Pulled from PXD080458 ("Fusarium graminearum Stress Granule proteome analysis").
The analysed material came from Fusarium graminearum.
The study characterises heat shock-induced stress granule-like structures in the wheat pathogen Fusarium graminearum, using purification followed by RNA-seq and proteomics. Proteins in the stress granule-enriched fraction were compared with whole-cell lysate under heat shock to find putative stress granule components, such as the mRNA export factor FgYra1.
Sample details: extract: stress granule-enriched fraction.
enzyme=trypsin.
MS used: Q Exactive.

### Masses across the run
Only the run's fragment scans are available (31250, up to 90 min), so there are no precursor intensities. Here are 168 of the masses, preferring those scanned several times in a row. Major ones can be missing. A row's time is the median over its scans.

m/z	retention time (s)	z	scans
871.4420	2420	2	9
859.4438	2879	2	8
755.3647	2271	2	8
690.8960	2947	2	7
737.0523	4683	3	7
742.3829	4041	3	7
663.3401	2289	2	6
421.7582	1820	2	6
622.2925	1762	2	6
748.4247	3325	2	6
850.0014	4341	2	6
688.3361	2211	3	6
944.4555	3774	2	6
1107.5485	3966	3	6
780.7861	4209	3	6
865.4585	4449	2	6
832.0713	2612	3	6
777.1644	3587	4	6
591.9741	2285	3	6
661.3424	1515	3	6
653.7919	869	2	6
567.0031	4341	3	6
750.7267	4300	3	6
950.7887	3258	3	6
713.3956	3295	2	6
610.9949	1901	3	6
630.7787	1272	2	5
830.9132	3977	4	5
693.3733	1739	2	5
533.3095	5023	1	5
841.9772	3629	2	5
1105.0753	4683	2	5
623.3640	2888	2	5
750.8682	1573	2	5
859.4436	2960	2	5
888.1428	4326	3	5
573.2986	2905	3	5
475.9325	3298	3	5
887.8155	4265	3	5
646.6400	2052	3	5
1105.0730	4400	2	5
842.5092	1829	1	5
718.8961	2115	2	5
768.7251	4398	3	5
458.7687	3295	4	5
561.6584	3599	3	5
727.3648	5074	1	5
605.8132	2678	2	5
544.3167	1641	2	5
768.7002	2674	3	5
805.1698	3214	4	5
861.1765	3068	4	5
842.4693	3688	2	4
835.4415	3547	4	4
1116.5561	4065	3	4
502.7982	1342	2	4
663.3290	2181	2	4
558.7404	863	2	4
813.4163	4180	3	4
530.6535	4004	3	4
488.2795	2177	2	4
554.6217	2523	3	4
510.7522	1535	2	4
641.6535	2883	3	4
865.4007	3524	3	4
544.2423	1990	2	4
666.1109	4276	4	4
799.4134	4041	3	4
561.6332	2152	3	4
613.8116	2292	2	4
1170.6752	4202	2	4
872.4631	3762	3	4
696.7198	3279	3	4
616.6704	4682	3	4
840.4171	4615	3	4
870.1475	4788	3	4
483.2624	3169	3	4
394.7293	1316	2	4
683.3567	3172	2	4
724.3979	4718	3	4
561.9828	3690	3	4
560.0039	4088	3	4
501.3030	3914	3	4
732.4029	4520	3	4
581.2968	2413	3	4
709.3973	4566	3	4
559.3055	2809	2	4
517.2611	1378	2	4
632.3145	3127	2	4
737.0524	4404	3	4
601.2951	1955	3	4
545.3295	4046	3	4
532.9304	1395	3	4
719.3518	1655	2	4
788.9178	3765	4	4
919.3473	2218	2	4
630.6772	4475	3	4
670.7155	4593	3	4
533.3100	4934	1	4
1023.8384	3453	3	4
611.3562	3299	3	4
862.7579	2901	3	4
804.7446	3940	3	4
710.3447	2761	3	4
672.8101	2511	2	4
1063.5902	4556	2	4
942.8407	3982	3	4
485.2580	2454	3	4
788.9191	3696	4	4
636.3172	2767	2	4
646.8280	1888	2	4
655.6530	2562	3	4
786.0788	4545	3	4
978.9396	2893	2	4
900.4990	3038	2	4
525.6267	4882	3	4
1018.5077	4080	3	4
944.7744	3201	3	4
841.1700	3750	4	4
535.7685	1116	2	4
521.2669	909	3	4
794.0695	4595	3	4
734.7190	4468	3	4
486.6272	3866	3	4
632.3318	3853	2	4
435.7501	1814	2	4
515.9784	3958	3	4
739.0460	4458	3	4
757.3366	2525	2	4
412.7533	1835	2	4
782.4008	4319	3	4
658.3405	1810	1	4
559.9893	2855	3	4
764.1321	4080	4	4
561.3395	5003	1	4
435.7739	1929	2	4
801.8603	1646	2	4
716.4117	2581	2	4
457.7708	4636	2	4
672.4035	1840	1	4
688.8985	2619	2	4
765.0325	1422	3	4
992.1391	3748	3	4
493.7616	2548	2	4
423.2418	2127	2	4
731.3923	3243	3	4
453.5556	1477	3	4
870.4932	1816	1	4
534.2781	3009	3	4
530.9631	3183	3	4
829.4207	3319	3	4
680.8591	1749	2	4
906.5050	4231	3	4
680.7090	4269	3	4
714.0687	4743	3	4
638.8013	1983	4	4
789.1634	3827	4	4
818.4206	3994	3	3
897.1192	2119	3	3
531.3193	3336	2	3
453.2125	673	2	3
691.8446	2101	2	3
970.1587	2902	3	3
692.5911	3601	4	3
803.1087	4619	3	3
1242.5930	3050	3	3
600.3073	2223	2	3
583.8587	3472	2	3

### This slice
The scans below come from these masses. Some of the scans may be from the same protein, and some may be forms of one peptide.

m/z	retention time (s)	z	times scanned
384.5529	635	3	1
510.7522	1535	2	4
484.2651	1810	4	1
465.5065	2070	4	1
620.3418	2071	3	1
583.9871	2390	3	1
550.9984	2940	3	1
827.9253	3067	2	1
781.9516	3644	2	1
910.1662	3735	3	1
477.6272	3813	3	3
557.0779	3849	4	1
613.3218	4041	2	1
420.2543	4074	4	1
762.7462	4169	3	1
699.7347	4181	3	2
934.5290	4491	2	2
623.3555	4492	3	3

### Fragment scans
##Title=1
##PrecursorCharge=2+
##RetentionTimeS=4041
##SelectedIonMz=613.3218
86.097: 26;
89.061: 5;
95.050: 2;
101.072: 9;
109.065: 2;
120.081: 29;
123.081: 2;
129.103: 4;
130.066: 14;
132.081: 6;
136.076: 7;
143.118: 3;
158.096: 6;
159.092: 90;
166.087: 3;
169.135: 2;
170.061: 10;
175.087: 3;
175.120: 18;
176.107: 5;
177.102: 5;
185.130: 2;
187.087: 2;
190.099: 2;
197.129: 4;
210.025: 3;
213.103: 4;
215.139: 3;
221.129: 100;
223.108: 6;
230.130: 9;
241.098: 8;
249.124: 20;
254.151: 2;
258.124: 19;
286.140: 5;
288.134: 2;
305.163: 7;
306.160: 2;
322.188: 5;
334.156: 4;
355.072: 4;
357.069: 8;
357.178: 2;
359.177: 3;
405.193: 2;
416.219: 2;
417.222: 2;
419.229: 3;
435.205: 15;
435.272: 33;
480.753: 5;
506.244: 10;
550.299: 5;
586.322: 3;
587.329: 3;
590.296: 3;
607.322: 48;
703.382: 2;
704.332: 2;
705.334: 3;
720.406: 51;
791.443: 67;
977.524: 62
Ranked matches:
#1 TFWAIGDIFR: secure
Fragment matches: 221.129 a2; 159.092 imm(W); 791.443 y7; 977.524 y8; 720.406 y6; 607.322 y5; 435.272 y3; 120.081 imm(F); 86.097 imm(L/I); 249.124 b2; 258.124 internal-WA; 175.120 y1; 435.205 b3; 506.244 b4; 230.130 internal-WA-CO; 305.163 y2-NH3; 480.753 y8-NH3++; 550.299 y4; 322.188 y2; 286.140 internal-IGD; 334.156 internal-FW; 590.296 y5-NH3; 306.160 internal-FW-CO; 703.382 y6-NH3; 357.178 internal-AIGD; 185.130 internal-AI; 405.193 internal-FWA

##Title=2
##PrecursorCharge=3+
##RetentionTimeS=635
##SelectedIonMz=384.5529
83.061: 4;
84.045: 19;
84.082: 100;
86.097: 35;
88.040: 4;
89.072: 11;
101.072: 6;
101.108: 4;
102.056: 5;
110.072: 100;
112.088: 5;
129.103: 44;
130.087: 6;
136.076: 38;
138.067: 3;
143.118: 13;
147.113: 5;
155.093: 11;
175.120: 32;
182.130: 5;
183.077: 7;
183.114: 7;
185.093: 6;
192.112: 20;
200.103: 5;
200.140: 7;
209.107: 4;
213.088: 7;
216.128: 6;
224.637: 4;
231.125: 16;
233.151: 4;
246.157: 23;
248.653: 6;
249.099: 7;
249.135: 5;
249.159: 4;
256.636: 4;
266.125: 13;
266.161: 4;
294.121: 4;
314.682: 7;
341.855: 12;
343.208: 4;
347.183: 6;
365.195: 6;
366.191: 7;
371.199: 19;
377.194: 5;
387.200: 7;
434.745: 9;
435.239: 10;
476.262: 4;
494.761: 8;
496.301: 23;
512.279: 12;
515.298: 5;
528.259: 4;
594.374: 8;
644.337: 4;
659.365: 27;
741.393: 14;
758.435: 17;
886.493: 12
Ranked matches:
#1 KHQVYLHAR: secure
Fragment matches: 84.082 imm(K-NH3); 110.072 imm(H); 136.076 imm(Y); 86.097 imm(L/I); 175.120 y1; 659.365 y5; 496.301 y4; 246.157 y2; 192.112 y3++; 84.045 imm(Q-NH3); 758.435 y6; 266.125 internal-HQ; 886.493 y7; 341.855 y8+++; 512.279 y8++; 435.239 y7-NH3++; 366.191 y3-NH3; 101.072 imm(Q); 248.653 y4++; 365.195 internal-HQV; 249.135 b2-NH3; 377.194 b3-NH3; 112.088 imm(R-NH3); 266.161 b2; 476.262 b4-NH3; 528.259 internal-HQVY; 101.108 a1

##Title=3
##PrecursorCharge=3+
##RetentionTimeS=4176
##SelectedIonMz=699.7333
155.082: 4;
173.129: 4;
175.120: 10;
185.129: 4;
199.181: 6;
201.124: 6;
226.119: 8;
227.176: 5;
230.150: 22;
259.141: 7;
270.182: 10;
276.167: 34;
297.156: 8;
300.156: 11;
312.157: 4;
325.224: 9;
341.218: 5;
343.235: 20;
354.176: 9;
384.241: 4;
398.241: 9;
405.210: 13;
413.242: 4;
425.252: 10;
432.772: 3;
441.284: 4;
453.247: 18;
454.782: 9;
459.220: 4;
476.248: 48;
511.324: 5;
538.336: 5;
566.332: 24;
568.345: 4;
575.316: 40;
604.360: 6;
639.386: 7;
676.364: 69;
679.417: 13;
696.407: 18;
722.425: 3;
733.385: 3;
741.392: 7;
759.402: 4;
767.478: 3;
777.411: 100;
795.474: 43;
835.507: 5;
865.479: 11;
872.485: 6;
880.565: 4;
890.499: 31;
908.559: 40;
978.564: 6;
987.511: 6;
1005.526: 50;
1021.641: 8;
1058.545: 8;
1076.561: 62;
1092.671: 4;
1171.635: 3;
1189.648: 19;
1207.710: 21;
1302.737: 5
Ranked matches:
#1 TKLPGAAGVLIADLTTVAETR: secure
Fragment matches: 777.411 y7; 676.364 y6; 1076.561 y10; 1005.526 y9; 476.248 y4; 795.474 b9; 908.559 b10; 575.316 y5; 276.167 y2; 890.499 y8; 230.150 b2; 1207.710 b13; 343.235 b3; 1189.648 y11; 453.247 internal-PGAAGV; 696.407 b8; 405.210 y3; 300.156 internal-IAD; 175.120 y1; 270.182 internal-GVL; 454.782 b10++; 354.176 internal-PGAAG; 398.241 b9++; 325.224 b3-H2O; 1021.641 b11; 297.156 internal-PGAA; 1058.545 y10-H2O; 226.119 internal-PGA; 639.386 b7; 259.141 y2-NH3; 201.124 internal-TV; 987.511 y9-H2O; 604.360 b13++; 872.485 y8-H2O; 199.181 internal-LI-CO; 538.336 b12-NH3++; 1302.737 y12; 511.324 b11++; 341.218 internal-AGVL; 227.176 internal-LI; 413.242 internal-LIAD; 568.345 b6; 185.129 internal-IA; 173.129 internal-TV-CO; 880.565 a10; 759.402 y7-H2O; 1092.671 b12; 459.220 y4-NH3; 155.082 internal-PG; 767.478 a9; 1171.635 y11-H2O

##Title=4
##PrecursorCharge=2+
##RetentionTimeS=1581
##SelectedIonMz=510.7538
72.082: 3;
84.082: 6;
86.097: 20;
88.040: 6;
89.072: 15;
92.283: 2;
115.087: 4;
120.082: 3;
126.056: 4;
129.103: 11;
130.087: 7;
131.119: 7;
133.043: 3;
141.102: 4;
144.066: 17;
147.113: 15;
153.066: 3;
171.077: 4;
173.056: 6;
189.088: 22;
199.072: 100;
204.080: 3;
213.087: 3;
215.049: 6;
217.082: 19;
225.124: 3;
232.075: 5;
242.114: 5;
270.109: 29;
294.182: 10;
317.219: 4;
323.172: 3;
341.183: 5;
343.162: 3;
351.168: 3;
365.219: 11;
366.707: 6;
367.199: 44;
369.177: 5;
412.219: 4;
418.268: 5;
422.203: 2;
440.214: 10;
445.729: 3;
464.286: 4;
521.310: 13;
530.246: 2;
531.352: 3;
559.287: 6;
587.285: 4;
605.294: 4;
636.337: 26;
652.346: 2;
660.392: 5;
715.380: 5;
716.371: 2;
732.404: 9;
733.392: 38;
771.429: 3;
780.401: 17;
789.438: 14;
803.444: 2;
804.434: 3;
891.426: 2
Ranked matches:
#1 AC[Carbamidomethyl]EELTGIK: probable
Fragment matches: 86.097 imm(L/I); 147.113 y1; 789.438 y7; 129.103 y1-H2O; 130.087 y1-NH3; 84.082 imm(K-NH3); 232.075 b2; 418.268 y4; 660.392 y6; 317.219 y3; 531.352 y5; 204.080 a2; 133.043 imm(C(cam)); 771.429 y7-H2O

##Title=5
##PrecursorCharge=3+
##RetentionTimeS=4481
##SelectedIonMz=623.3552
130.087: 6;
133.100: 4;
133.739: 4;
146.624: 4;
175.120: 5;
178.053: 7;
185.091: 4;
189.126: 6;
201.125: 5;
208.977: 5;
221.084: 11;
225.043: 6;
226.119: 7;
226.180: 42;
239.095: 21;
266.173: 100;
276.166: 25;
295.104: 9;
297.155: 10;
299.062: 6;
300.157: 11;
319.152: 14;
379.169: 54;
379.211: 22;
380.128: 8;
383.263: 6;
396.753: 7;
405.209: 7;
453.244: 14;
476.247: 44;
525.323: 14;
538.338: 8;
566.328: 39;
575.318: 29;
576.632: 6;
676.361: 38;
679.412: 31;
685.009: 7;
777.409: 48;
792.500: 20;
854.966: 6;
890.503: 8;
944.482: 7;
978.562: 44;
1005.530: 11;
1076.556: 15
Compared with scan 3, the neutral mass is about 229.13 Da lighter. The peaks in common include scan 3's y3, y4, y5, y6, y7, y8, y9 and y10. Shifted by that mass: scan 3's b9 to 566.328 (b7 here), b10 to 679.412 (b8 here), b11 to 792.500 (b9 here), b13 to 978.562 (b11 here).
Ranked matches:
#1 LPGAAGVLIADLTTVAETR: secure
Fragment matches: 777.409 y7; 476.247 y4; 978.562 b11; 566.328 b7; 676.361 y6; 679.412 b8; 575.318 y5; 276.166 y2; 792.500 b9; 1076.556 y10; 453.244 internal-PGAAGV; 1005.530 y9; 300.157 internal-IAD; 297.155 internal-PGAA; 890.503 y8; 538.338 a7; 405.209 y3; 226.119 internal-PGA; 383.263 internal-GVLI; 201.125 internal-TV; 175.120 y1

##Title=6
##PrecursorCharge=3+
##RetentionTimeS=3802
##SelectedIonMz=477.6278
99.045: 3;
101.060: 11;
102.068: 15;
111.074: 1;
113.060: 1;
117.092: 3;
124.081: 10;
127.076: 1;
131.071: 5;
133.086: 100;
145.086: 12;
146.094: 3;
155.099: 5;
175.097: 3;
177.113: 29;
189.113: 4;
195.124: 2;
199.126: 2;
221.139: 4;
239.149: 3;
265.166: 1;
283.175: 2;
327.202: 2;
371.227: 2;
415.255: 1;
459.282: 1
Ranked matches: unidentified

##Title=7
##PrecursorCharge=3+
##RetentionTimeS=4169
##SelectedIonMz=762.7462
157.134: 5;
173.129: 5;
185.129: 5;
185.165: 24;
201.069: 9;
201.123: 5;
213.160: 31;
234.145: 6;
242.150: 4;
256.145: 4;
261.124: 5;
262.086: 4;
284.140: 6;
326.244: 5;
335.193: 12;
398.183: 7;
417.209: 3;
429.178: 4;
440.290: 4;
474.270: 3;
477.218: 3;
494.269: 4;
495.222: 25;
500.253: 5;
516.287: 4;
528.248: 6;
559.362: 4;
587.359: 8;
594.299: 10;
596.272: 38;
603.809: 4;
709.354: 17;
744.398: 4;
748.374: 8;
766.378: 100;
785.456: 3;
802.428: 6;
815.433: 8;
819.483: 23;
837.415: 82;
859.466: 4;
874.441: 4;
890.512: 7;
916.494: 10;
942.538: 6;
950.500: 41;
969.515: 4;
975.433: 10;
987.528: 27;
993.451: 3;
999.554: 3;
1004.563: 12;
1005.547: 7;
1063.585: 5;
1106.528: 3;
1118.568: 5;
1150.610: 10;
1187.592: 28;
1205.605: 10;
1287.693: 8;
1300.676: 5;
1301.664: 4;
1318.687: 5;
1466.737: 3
Ranked matches:
#1 EPYGVVVAIAPWNAPYILGTR: probable
Fragment matches: 987.528 y9-NH3; 819.483 y7; 1004.563 y9; 815.433 b8; 1287.693 y11; 890.512 y8; 528.248 b5-H2O; 494.269 y9-NH3++; 429.178 b4-H2O; 744.398 b7; 559.362 y5; 999.554 b10

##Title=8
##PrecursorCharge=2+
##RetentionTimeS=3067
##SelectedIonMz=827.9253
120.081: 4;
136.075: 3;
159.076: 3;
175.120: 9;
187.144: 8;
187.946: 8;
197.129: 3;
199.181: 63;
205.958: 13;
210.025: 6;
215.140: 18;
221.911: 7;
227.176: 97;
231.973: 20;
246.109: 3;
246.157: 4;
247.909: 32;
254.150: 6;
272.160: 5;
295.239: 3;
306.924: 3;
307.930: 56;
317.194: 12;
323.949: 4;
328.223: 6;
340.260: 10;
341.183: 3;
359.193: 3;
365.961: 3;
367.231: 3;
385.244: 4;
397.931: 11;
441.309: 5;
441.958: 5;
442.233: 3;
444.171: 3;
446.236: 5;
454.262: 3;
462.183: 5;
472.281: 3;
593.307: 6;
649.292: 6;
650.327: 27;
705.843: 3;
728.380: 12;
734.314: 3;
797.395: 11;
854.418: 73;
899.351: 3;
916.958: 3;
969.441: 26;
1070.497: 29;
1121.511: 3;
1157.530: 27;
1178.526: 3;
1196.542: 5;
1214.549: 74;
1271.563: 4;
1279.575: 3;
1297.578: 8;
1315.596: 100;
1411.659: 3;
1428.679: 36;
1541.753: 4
Ranked matches:
#1 ILITGSTDGFGFEAAR: secure
Fragment matches: 1315.596 y13; 227.176 b2; 1214.549 y12; 854.418 y8; 199.181 a2; 1428.679 y14; 1070.497 y10; 1157.530 y11; 650.327 y6; 969.441 y9; 215.140 internal-IT; 317.194 y3; 797.395 y7; 340.260 b3; 175.120 y1; 1297.578 y13-H2O; 187.144 internal-IT-CO; 593.307 y5; 328.223 internal-LIT; 254.150 internal-ITG-H2O; 649.292 y13-H2O++; 272.160 internal-ITG; 1196.542 y12-H2O; 441.309 b4; 446.236 y4; 1541.753 y15; 120.081 imm(F); 385.244 internal-LITG; 246.157 y2; 159.076 internal-TG; 197.129 internal-IT-H2O; 1411.659 y14-NH3; 359.193 internal-ITGS; 705.843 y14-H2O++; 246.109 internal-TGS

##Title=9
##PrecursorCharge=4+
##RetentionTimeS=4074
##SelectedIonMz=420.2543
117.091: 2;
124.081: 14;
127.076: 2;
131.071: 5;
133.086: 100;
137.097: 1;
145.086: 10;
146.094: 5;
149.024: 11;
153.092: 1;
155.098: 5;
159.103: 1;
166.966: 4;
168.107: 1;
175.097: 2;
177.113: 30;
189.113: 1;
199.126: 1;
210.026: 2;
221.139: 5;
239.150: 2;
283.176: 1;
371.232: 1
Ranked matches: not identified

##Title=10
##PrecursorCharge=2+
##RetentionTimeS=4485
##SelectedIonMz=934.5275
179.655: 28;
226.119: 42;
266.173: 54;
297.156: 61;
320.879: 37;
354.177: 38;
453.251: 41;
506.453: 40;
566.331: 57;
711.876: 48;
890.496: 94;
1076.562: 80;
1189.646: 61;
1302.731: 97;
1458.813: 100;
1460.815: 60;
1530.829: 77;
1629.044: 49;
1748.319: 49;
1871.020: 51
Same neutral mass as scan 5, in a different charge state and at about the same time. The peaks in common include scan 5's b7, y8 and y10.
Ranked matches:
#1 LPGAAGVLIADLTTVAETR: probable
Fragment matches: 1458.813 y14; 1302.731 y12; 890.496 y8; 1076.562 y10; 1189.646 y11; 297.156 internal-PGAA; 566.331 b7; 226.119 internal-PGA; 354.177 internal-PGAAG

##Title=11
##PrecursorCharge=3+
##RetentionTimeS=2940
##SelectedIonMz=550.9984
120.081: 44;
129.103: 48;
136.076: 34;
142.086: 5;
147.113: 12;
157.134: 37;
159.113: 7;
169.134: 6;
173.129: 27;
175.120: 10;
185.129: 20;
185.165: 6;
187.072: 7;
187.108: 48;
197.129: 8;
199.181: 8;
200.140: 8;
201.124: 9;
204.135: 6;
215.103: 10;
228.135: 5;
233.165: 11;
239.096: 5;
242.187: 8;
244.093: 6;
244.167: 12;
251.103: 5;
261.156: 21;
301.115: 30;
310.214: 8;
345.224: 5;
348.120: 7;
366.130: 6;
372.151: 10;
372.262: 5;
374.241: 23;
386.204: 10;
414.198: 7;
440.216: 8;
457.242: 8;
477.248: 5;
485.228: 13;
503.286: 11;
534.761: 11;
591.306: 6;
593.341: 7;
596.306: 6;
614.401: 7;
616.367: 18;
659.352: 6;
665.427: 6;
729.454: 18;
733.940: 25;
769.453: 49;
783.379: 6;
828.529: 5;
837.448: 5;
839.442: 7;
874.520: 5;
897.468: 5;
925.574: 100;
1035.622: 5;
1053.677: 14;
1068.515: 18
Ranked matches:
#1 IAGENLKPVILELGGK: secure
Fragment matches: 925.574 y9; 769.453 y15++; 187.108 y2-NH3; 129.103 y1-H2O; 157.134 a2; 301.115 internal-GEN; 733.940 y14++; 374.241 y4; 261.156 y3; 185.129 b2; 729.454 y7; 616.367 y6; 1053.677 y10; 147.113 y1; 503.286 y5; 372.151 internal-AGEN; 197.129 internal-PV; 200.140 internal-NL-CO; 310.214 internal-PVI; 242.187 internal-LK; 414.198 internal-GENL; 187.072 internal-GE; 169.134 internal-PV-CO; 204.135 y2; 244.093 internal-EN; 665.427 internal-PVILEL; 828.529 y8; 228.135 internal-NL; 1035.622 b10

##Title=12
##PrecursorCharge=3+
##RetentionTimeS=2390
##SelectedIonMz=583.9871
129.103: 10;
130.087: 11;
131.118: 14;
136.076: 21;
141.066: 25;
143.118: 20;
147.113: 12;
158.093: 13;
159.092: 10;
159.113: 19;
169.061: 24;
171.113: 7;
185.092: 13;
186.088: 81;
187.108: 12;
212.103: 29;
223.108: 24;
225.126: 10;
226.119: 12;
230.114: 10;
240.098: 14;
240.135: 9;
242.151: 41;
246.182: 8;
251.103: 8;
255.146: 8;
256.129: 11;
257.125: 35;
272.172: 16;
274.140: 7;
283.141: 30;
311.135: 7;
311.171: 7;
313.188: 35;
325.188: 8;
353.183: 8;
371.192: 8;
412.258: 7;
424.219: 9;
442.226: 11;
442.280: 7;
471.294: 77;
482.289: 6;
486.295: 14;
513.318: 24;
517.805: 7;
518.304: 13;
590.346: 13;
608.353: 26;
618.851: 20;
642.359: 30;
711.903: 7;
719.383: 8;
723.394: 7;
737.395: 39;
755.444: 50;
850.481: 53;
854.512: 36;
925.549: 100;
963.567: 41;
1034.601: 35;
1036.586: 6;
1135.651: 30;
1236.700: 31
Ranked matches:
#1 ANAASVTTALIEHPQVK: secure
Fragment matches: 186.088 b2; 471.294 y4; 850.481 y7; 963.567 y8; 737.395 y6; 1034.601 y9; 257.125 b3; 1236.700 y11; 1135.651 y10; 212.103 internal-AAS-H2O; 608.353 y5; 169.061 b2-NH3; 618.851 y11++; 159.113 internal-SV-CO; 240.098 b3-NH3; 158.093 a2; 226.119 internal-PQ; 147.113 y1; 187.108 internal-SV; 256.129 internal-TTA-H2O; 130.087 y1-NH3; 129.103 y1-H2O; 230.114 internal-AAS; 719.383 y6-H2O; 246.182 y2; 325.188 internal-PQV; 274.140 internal-TTA; 711.903 y13++; 311.135 b4-NH3; 517.805 y9++; 482.289 y8++

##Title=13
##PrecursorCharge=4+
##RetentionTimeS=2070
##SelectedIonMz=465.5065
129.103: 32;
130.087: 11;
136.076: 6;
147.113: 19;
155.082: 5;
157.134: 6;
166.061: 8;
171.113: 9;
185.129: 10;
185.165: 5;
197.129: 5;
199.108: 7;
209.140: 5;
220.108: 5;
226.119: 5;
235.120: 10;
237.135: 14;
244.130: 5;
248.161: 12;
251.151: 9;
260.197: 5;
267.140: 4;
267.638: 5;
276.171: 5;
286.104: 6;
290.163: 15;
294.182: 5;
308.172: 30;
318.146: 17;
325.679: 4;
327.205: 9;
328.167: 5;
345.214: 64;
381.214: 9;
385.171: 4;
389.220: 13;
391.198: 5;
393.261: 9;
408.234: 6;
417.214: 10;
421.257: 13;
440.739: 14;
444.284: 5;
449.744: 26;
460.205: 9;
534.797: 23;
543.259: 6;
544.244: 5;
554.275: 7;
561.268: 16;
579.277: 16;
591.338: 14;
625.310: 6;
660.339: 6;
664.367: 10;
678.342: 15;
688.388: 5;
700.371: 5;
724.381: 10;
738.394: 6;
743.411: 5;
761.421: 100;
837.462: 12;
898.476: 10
Ranked matches:
#1 FKDTSVIAVHPGYVPTK: secure
Fragment matches: 761.421 y7; 345.214 y3; 129.103 y1-H2O; 308.172 internal-AVH; 449.744 y8++; 534.797 y10++; 147.113 y1; 318.146 internal-PGY; 579.277 b5; 561.268 b5-H2O; 678.342 b6; 440.739 y8-H2O++; 237.135 internal-VH; 591.338 y11++; 421.257 internal-IAVH; 248.161 y2; 130.087 y1-NH3; 185.129 internal-IA; 417.214 internal-PGYV; 235.120 internal-HP; 898.476 y8; 664.367 y6; 327.205 y3-H2O; 381.214 y7++; 171.113 internal-AV; 199.108 internal-PT; 157.134 internal-IA-CO; 136.076 imm(Y); 660.339 b6-H2O; 244.130 internal-KD; 743.411 y7-H2O; 391.198 b3; 209.140 internal-VH-CO; 155.082 internal-PG; 197.129 internal-VP; 276.171 b2; 444.284 y4

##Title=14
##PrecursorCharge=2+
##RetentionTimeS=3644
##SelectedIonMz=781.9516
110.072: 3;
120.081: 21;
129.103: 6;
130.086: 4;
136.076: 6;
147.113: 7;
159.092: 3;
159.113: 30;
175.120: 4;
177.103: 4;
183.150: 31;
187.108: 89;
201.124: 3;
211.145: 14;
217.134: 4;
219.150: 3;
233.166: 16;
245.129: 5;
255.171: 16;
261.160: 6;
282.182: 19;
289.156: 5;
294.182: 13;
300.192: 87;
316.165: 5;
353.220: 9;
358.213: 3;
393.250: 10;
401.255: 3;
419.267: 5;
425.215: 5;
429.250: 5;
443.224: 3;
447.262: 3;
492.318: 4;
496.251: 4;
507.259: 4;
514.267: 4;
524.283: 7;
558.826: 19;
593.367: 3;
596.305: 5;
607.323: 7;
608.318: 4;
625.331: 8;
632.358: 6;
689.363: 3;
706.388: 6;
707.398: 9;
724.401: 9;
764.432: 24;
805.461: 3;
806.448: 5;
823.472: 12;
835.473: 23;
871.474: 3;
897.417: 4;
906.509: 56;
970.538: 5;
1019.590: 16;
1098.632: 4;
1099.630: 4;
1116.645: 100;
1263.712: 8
Ranked matches:
#1 SVLFPIAAGNTVVFK: secure
Fragment matches: 1116.645 y11; 187.108 b2; 300.192 b3; 906.509 y9; 183.150 internal-PI-CO; 159.113 a2; 764.432 y7; 835.473 y8; 120.081 imm(F); 558.826 y11++; 282.182 b3-H2O; 1019.590 y10; 233.166 internal-LF-CO; 211.145 internal-PI; 294.182 y2; 393.250 y3; 353.220 internal-PIAA; 1263.712 y12; 524.283 internal-PIAAGN; 147.113 y1; 129.103 y1-H2O; 261.160 internal-LF; 632.358 y12++; 970.538 b10; 429.250 b4-H2O; 419.267 a4; 245.129 internal-FP; 1099.630 y11-H2O M+1; 1098.632 y11-H2O; 217.134 internal-FP-CO; 492.318 y4; 130.086 y1-NH3; 593.367 y5; 447.262 b4; 358.213 internal-LFP; 201.124 internal-TV

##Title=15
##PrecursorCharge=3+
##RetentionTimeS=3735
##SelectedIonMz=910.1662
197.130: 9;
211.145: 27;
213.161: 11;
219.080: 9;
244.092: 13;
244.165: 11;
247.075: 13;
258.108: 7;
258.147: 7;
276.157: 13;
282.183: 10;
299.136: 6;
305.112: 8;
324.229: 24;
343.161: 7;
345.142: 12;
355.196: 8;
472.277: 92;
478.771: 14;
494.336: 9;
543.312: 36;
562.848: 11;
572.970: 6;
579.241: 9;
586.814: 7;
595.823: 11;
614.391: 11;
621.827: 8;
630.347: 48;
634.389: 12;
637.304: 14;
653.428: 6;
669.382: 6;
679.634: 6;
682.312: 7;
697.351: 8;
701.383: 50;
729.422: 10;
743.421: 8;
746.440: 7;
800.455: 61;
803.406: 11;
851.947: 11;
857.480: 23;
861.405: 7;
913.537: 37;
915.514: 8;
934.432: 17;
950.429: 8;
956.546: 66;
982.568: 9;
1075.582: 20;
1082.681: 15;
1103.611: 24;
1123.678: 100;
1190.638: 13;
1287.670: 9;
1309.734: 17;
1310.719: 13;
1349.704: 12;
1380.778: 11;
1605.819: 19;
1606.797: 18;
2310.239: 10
Ranked matches:
#1 KLSATIDQVFSSAADAPILVASAPVEK: secure
Fragment matches: 1123.678 y11; 472.277 y4; 956.546 b9; 800.455 y8; 701.383 y7; 630.347 y6; 913.537 y9; 543.312 y5; 211.145 internal-PI; 1103.611 b10; 324.229 internal-PIL; 857.480 b8; 1605.819 b16; 1309.734 y13; 478.771 b9++; 276.157 y2; 1190.638 b11; 244.092 internal-DQ; 345.142 internal-SAAD; 1380.778 y14; 595.823 b11++; 213.161 internal-LV; 851.947 b17++; 803.406 b16++; 614.391 b6; 282.183 internal-API; 729.422 b7; 494.336 internal-PILVA; 197.130 internal-PV; 355.196 internal-SAPV; 258.108 internal-AAD; 343.161 internal-DQV; 258.147 y2-H2O; 586.814 b11-H2O++

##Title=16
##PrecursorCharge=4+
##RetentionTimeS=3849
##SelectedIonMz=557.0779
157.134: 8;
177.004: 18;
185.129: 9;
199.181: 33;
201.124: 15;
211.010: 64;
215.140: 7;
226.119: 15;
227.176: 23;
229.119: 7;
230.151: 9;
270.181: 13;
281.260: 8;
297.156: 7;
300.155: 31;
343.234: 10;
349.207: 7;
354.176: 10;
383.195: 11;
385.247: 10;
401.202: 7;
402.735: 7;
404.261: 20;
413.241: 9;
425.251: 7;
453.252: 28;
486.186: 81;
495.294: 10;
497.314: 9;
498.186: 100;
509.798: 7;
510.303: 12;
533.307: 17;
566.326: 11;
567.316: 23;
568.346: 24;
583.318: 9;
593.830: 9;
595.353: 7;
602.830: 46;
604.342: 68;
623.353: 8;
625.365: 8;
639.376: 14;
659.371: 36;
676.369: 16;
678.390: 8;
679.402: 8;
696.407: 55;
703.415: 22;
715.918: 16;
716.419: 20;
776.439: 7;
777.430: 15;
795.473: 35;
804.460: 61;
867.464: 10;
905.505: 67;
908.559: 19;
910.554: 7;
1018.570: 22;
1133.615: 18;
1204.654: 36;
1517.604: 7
Relative to scan 3, this peptide measures about 128.10 Da heavier. The peaks in common include that scan's b2, b3, b6, b7, b8, b9 and b10. Moved by the same mass: scan 3's y2 to 404.261 (y3 here), y3 to 533.307 (y4 here), y4 to 604.342 (y5 here), y5 to 703.415 (y6 here), y6 to 804.460 (y7 here).
Ranked matches:
#1 TKLPGAAGVLIADLTTVAETRK: secure
Fragment matches: 604.342 y5; 905.505 y8; 804.460 y7; 696.407 b8; 602.830 y11++; 1204.654 y11; 659.371 y12++; 795.473 b9; 199.181 internal-LI-CO; 300.155 internal-IAD; 453.252 y8++; 568.346 b6; 227.176 internal-LI; 567.316 y10++; 703.415 y6; 404.261 y3; 716.419 y13++ M+1; 908.559 b10; 1133.615 y10; 533.307 y4; 715.918 y13++; 201.124 internal-TV; 226.119 internal-PGA; 639.376 b7; 270.181 internal-GVL; 354.176 internal-PGAAG; 343.234 b3; 185.129 internal-IA; 230.151 b2; 497.314 b5; 413.241 internal-LIAD; 593.830 y11-H2O++; 678.390 b8-H2O; 157.134 internal-IA-CO; 402.735 y7++; 297.156 internal-PGAA; 509.798 y9++; 229.119 internal-DL; 215.140 internal-LT; 595.353 b13-H2O++; 401.202 internal-ADLT

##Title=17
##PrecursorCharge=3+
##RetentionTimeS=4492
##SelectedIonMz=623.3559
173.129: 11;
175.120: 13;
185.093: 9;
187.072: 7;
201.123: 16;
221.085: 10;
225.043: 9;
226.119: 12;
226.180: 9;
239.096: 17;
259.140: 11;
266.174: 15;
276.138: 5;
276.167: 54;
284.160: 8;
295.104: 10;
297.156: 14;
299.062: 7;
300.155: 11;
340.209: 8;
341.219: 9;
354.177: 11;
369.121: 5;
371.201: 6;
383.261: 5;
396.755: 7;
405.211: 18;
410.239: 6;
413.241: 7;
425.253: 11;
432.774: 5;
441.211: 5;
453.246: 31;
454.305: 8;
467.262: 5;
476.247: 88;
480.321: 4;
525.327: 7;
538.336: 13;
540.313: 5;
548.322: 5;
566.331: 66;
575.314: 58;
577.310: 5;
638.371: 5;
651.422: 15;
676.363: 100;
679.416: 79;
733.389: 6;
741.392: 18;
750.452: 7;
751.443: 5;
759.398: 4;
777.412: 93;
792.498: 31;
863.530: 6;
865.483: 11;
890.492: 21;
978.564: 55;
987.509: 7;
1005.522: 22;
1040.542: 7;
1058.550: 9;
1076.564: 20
Same precursor as scan 5 and at about the same time. Recurring here: that scan's y3, y4, y5, y6, y7, y8, y9 and y10.
Ranked matches:
#1 LPGAAGVLIADLTTVAETR: secure
Fragment matches: 676.363 y6; 777.412 y7; 476.247 y4; 679.416 b8; 566.331 b7; 575.314 y5; 978.564 b11; 276.167 y2; 453.246 internal-PGAAGV; 792.498 b9; 1005.522 y9; 890.492 y8; 1076.564 y10; 405.211 y3; 201.123 internal-TV; 651.422 a8; 297.156 internal-PGAA; 538.336 a7; 175.120 y1; 226.119 internal-PGA; 300.155 internal-IAD; 173.129 internal-TV-CO; 259.140 y2-NH3; 354.177 internal-PGAAG; 1058.550 y10-H2O; 341.219 internal-AGVL; 413.241 internal-LIAD; 987.509 y9-H2O; 187.072 internal-AD; 410.239 b5; 863.530 b10; 467.262 b6; 548.322 b7-H2O; 759.398 y7-H2O

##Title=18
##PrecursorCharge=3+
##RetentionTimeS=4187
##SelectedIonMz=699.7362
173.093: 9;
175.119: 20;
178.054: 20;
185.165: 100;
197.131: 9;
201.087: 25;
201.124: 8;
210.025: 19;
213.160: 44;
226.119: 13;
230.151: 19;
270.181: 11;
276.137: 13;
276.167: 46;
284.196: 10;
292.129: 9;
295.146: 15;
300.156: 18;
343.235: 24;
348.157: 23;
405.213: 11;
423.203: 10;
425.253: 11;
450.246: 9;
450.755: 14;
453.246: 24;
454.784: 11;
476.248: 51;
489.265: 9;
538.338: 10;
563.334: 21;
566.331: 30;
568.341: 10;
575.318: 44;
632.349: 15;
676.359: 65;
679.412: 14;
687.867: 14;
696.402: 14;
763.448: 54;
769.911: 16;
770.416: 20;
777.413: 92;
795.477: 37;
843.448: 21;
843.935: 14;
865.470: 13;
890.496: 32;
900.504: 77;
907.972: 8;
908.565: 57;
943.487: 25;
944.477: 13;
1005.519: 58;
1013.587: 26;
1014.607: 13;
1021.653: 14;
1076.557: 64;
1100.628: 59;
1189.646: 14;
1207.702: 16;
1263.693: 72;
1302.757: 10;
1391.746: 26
The same precursor as scan 3 and at about the same time. The peaks in common include that scan's y4, y5, y6, y7, y8, y9, y10 and y11.
Ranked matches:
#1 TKLPGAAGVLIADLTTVAETR: secure
Fragment matches: 185.165 internal-VL-CO; 777.413 y7; 676.359 y6; 1076.557 y10; 1005.519 y9; 908.565 b10; 476.248 y4; 276.167 y2; 213.160 internal-VL; 575.318 y5; 795.477 b9; 890.496 y8; 201.087 internal-AE; 343.235 b3; 453.246 internal-PGAAGV; 175.119 y1; 230.151 b2; 300.156 internal-IAD; 1207.702 b13; 696.402 b8; 1189.646 y11; 1021.653 b11; 226.119 internal-PGA; 270.181 internal-GVL; 454.784 b10++; 405.213 y3; 538.338 b12-NH3++; 568.341 b6; 173.093 internal-AE-CO; 201.124 internal-TV

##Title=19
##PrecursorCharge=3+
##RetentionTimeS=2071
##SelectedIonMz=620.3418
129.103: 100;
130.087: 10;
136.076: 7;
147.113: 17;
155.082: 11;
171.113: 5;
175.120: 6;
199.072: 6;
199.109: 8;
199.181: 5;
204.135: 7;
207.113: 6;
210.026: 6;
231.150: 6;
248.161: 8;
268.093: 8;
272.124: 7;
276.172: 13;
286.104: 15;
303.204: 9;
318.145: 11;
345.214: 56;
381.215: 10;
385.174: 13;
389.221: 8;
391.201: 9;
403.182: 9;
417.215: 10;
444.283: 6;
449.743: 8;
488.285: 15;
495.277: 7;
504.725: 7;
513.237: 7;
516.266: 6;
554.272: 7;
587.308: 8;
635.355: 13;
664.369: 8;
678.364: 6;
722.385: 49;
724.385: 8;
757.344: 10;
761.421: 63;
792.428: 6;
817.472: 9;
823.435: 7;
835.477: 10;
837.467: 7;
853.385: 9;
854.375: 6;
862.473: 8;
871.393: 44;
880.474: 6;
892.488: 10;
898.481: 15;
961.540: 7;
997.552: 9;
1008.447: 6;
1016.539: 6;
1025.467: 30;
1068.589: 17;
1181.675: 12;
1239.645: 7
The same neutral mass as scan 13, at another charge and at about the same time. The peaks in common include that scan's y2, y3, y4, y6, y7, y7++, y8 and y8++.
Ranked matches:
#1 FKDTSVIAVHPGYVPTK: secure
Fragment matches: 129.103 y1-H2O; 761.421 y7; 345.214 y3; 147.113 y1; 1068.589 y10; 898.481 y8; 276.172 b2; 1181.675 y11; 318.145 internal-PGY; 130.087 y1-NH3; 417.215 internal-PGYV; 381.215 y7++; 997.552 y9; 391.201 b3; 403.182 internal-DTSV; 664.369 y6; 449.743 y8++; 862.473 b8; 248.161 y2; 136.076 imm(Y); 961.540 b9; 792.428 y15++; 444.283 y4; 880.474 y8-H2O

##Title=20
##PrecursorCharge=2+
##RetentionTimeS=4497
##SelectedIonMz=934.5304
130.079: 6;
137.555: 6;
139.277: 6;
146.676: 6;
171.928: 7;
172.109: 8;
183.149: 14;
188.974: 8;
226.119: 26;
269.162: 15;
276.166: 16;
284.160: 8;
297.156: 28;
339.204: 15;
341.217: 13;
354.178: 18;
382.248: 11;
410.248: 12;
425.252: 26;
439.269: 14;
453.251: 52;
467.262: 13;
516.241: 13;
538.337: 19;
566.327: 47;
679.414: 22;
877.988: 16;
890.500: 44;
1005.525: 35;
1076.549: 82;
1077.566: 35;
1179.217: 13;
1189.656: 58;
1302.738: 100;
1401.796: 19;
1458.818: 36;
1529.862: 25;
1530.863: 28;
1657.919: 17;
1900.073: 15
Same neutral mass as scan 17, in a different charge state and at about the same time. Shared peaks include that scan's b5, b6, b7, b8, y2, y8, y9 and y10.
Ranked matches:
#1 LPGAAGVLIADLTTVAETR: secure
Fragment matches: 1302.738 y12; 1076.549 y10; 1189.656 y11; 566.327 b7; 890.500 y8; 1458.818 y14; 1005.525 y9; 1530.863 y15 M+1; 297.156 internal-PGAA; 226.119 internal-PGA; 1529.862 y15; 679.414 b8; 1401.796 y13; 538.337 a7; 354.178 internal-PGAAG; 1657.919 y17; 276.166 y2; 877.988 y18++; 339.204 b4; 439.269 a6; 183.149 a2; 467.262 b6; 341.217 internal-AGVL; 410.248 b5; 382.248 a5

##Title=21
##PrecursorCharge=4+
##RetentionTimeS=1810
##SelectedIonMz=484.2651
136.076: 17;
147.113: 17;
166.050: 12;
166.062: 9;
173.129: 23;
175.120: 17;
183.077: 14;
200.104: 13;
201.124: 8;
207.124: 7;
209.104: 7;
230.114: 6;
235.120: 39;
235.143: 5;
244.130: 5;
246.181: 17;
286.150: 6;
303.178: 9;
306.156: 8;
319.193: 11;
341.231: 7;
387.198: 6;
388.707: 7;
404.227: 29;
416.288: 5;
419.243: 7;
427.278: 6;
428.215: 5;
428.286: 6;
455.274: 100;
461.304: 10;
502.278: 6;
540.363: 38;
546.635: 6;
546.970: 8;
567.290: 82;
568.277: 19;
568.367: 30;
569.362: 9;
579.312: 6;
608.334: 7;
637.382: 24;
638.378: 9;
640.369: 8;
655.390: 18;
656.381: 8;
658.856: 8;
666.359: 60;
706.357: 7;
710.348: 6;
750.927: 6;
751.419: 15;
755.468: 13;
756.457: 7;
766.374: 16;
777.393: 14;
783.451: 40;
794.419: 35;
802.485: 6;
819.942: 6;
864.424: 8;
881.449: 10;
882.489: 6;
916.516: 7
Ranked matches:
#1 AQPHALTADLDKQEAVVK: secure
Fragment matches: 567.290 b11++; 173.129 y3++; 147.113 y1; 246.181 y2; 183.077 b2-NH3; 200.104 b2; 306.156 internal-PHA; 546.970 y15+++ M+1; 658.856 y12++; 419.243 internal-PHAL; 608.334 y11++; 916.516 y8; 546.635 y15+++; 387.198 b8-NH3++; 416.288 y4; 428.215 internal-QEAV

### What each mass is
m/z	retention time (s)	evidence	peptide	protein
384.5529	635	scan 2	KHQVYLHAR	chry4
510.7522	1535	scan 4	AC[Carbamidomethyl]EELTGIK	chry4
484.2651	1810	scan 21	AQPHALTADLDKQEAVVK	chry4
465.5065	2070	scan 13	FKDTSVIAVHPGYVPTK	chry4
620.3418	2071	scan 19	FKDTSVIAVHPGYVPTK	chry4
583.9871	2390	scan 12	ANAASVTTALIEHPQVK	Aldehyde dehydrogenase domain-containing protein (A0A9N8WXG7)
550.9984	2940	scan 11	IAGENLKPVILELGGK	Aldehyde dehydrogenase domain-containing protein (A0A9N8WXG7)
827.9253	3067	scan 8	ILITGSTDGFGFEAAR	chry4
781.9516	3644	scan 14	SVLFPIAAGNTVVFK	Aldehyde dehydrogenase domain-containing protein (A0A9N8WXG7)
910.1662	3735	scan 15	KLSATIDQVFSSAADAPILVASAPVEK	Aldehyde dehydrogenase domain-containing protein (A0A9N8WXG7)
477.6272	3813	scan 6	probably an ethoxylated polymer, one of a series with steps of C2H4O	-
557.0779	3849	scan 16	TKLPGAAGVLIADLTTVAETRK	chry4
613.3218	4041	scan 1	TFWAIGDIFR	Aldehyde dehydrogenase domain-containing protein (A0A9N8WXG7)
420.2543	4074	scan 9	unassigned	-
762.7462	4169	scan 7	EPYGVVVAIAPWNAPYILGTR	Aldehyde dehydrogenase domain-containing protein (A0A9N8WXG7)
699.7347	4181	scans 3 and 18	TKLPGAAGVLIADLTTVAETR	chry4
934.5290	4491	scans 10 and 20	LPGAAGVLIADLTTVAETR	chry4
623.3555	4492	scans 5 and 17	LPGAAGVLIADLTTVAETR	chry4

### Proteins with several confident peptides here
- Scans 1, 7, 11, 12, 14 and 15: 6 peptides of Aldehyde dehydrogenase domain-containing protein (MDCFG202_LOCUS496294, A0A9N8WXG7, Gibberella zeae). These scans cover residues 140-175, 183-192, 209-225, 242-257 and 306-332 of its 479 residues.
- Scans 2, 3, 4, 5, 8, 10, 13, 16, 17, 18, 19, 20 and 21: 8 peptides of Short-chain dehydrogenase chry4 (chry4, I1S3L0, Gibberella zeae). These scans cover residues 4-19, 25-33, 43-64, 172-188 and 229-255 of its 259 residues.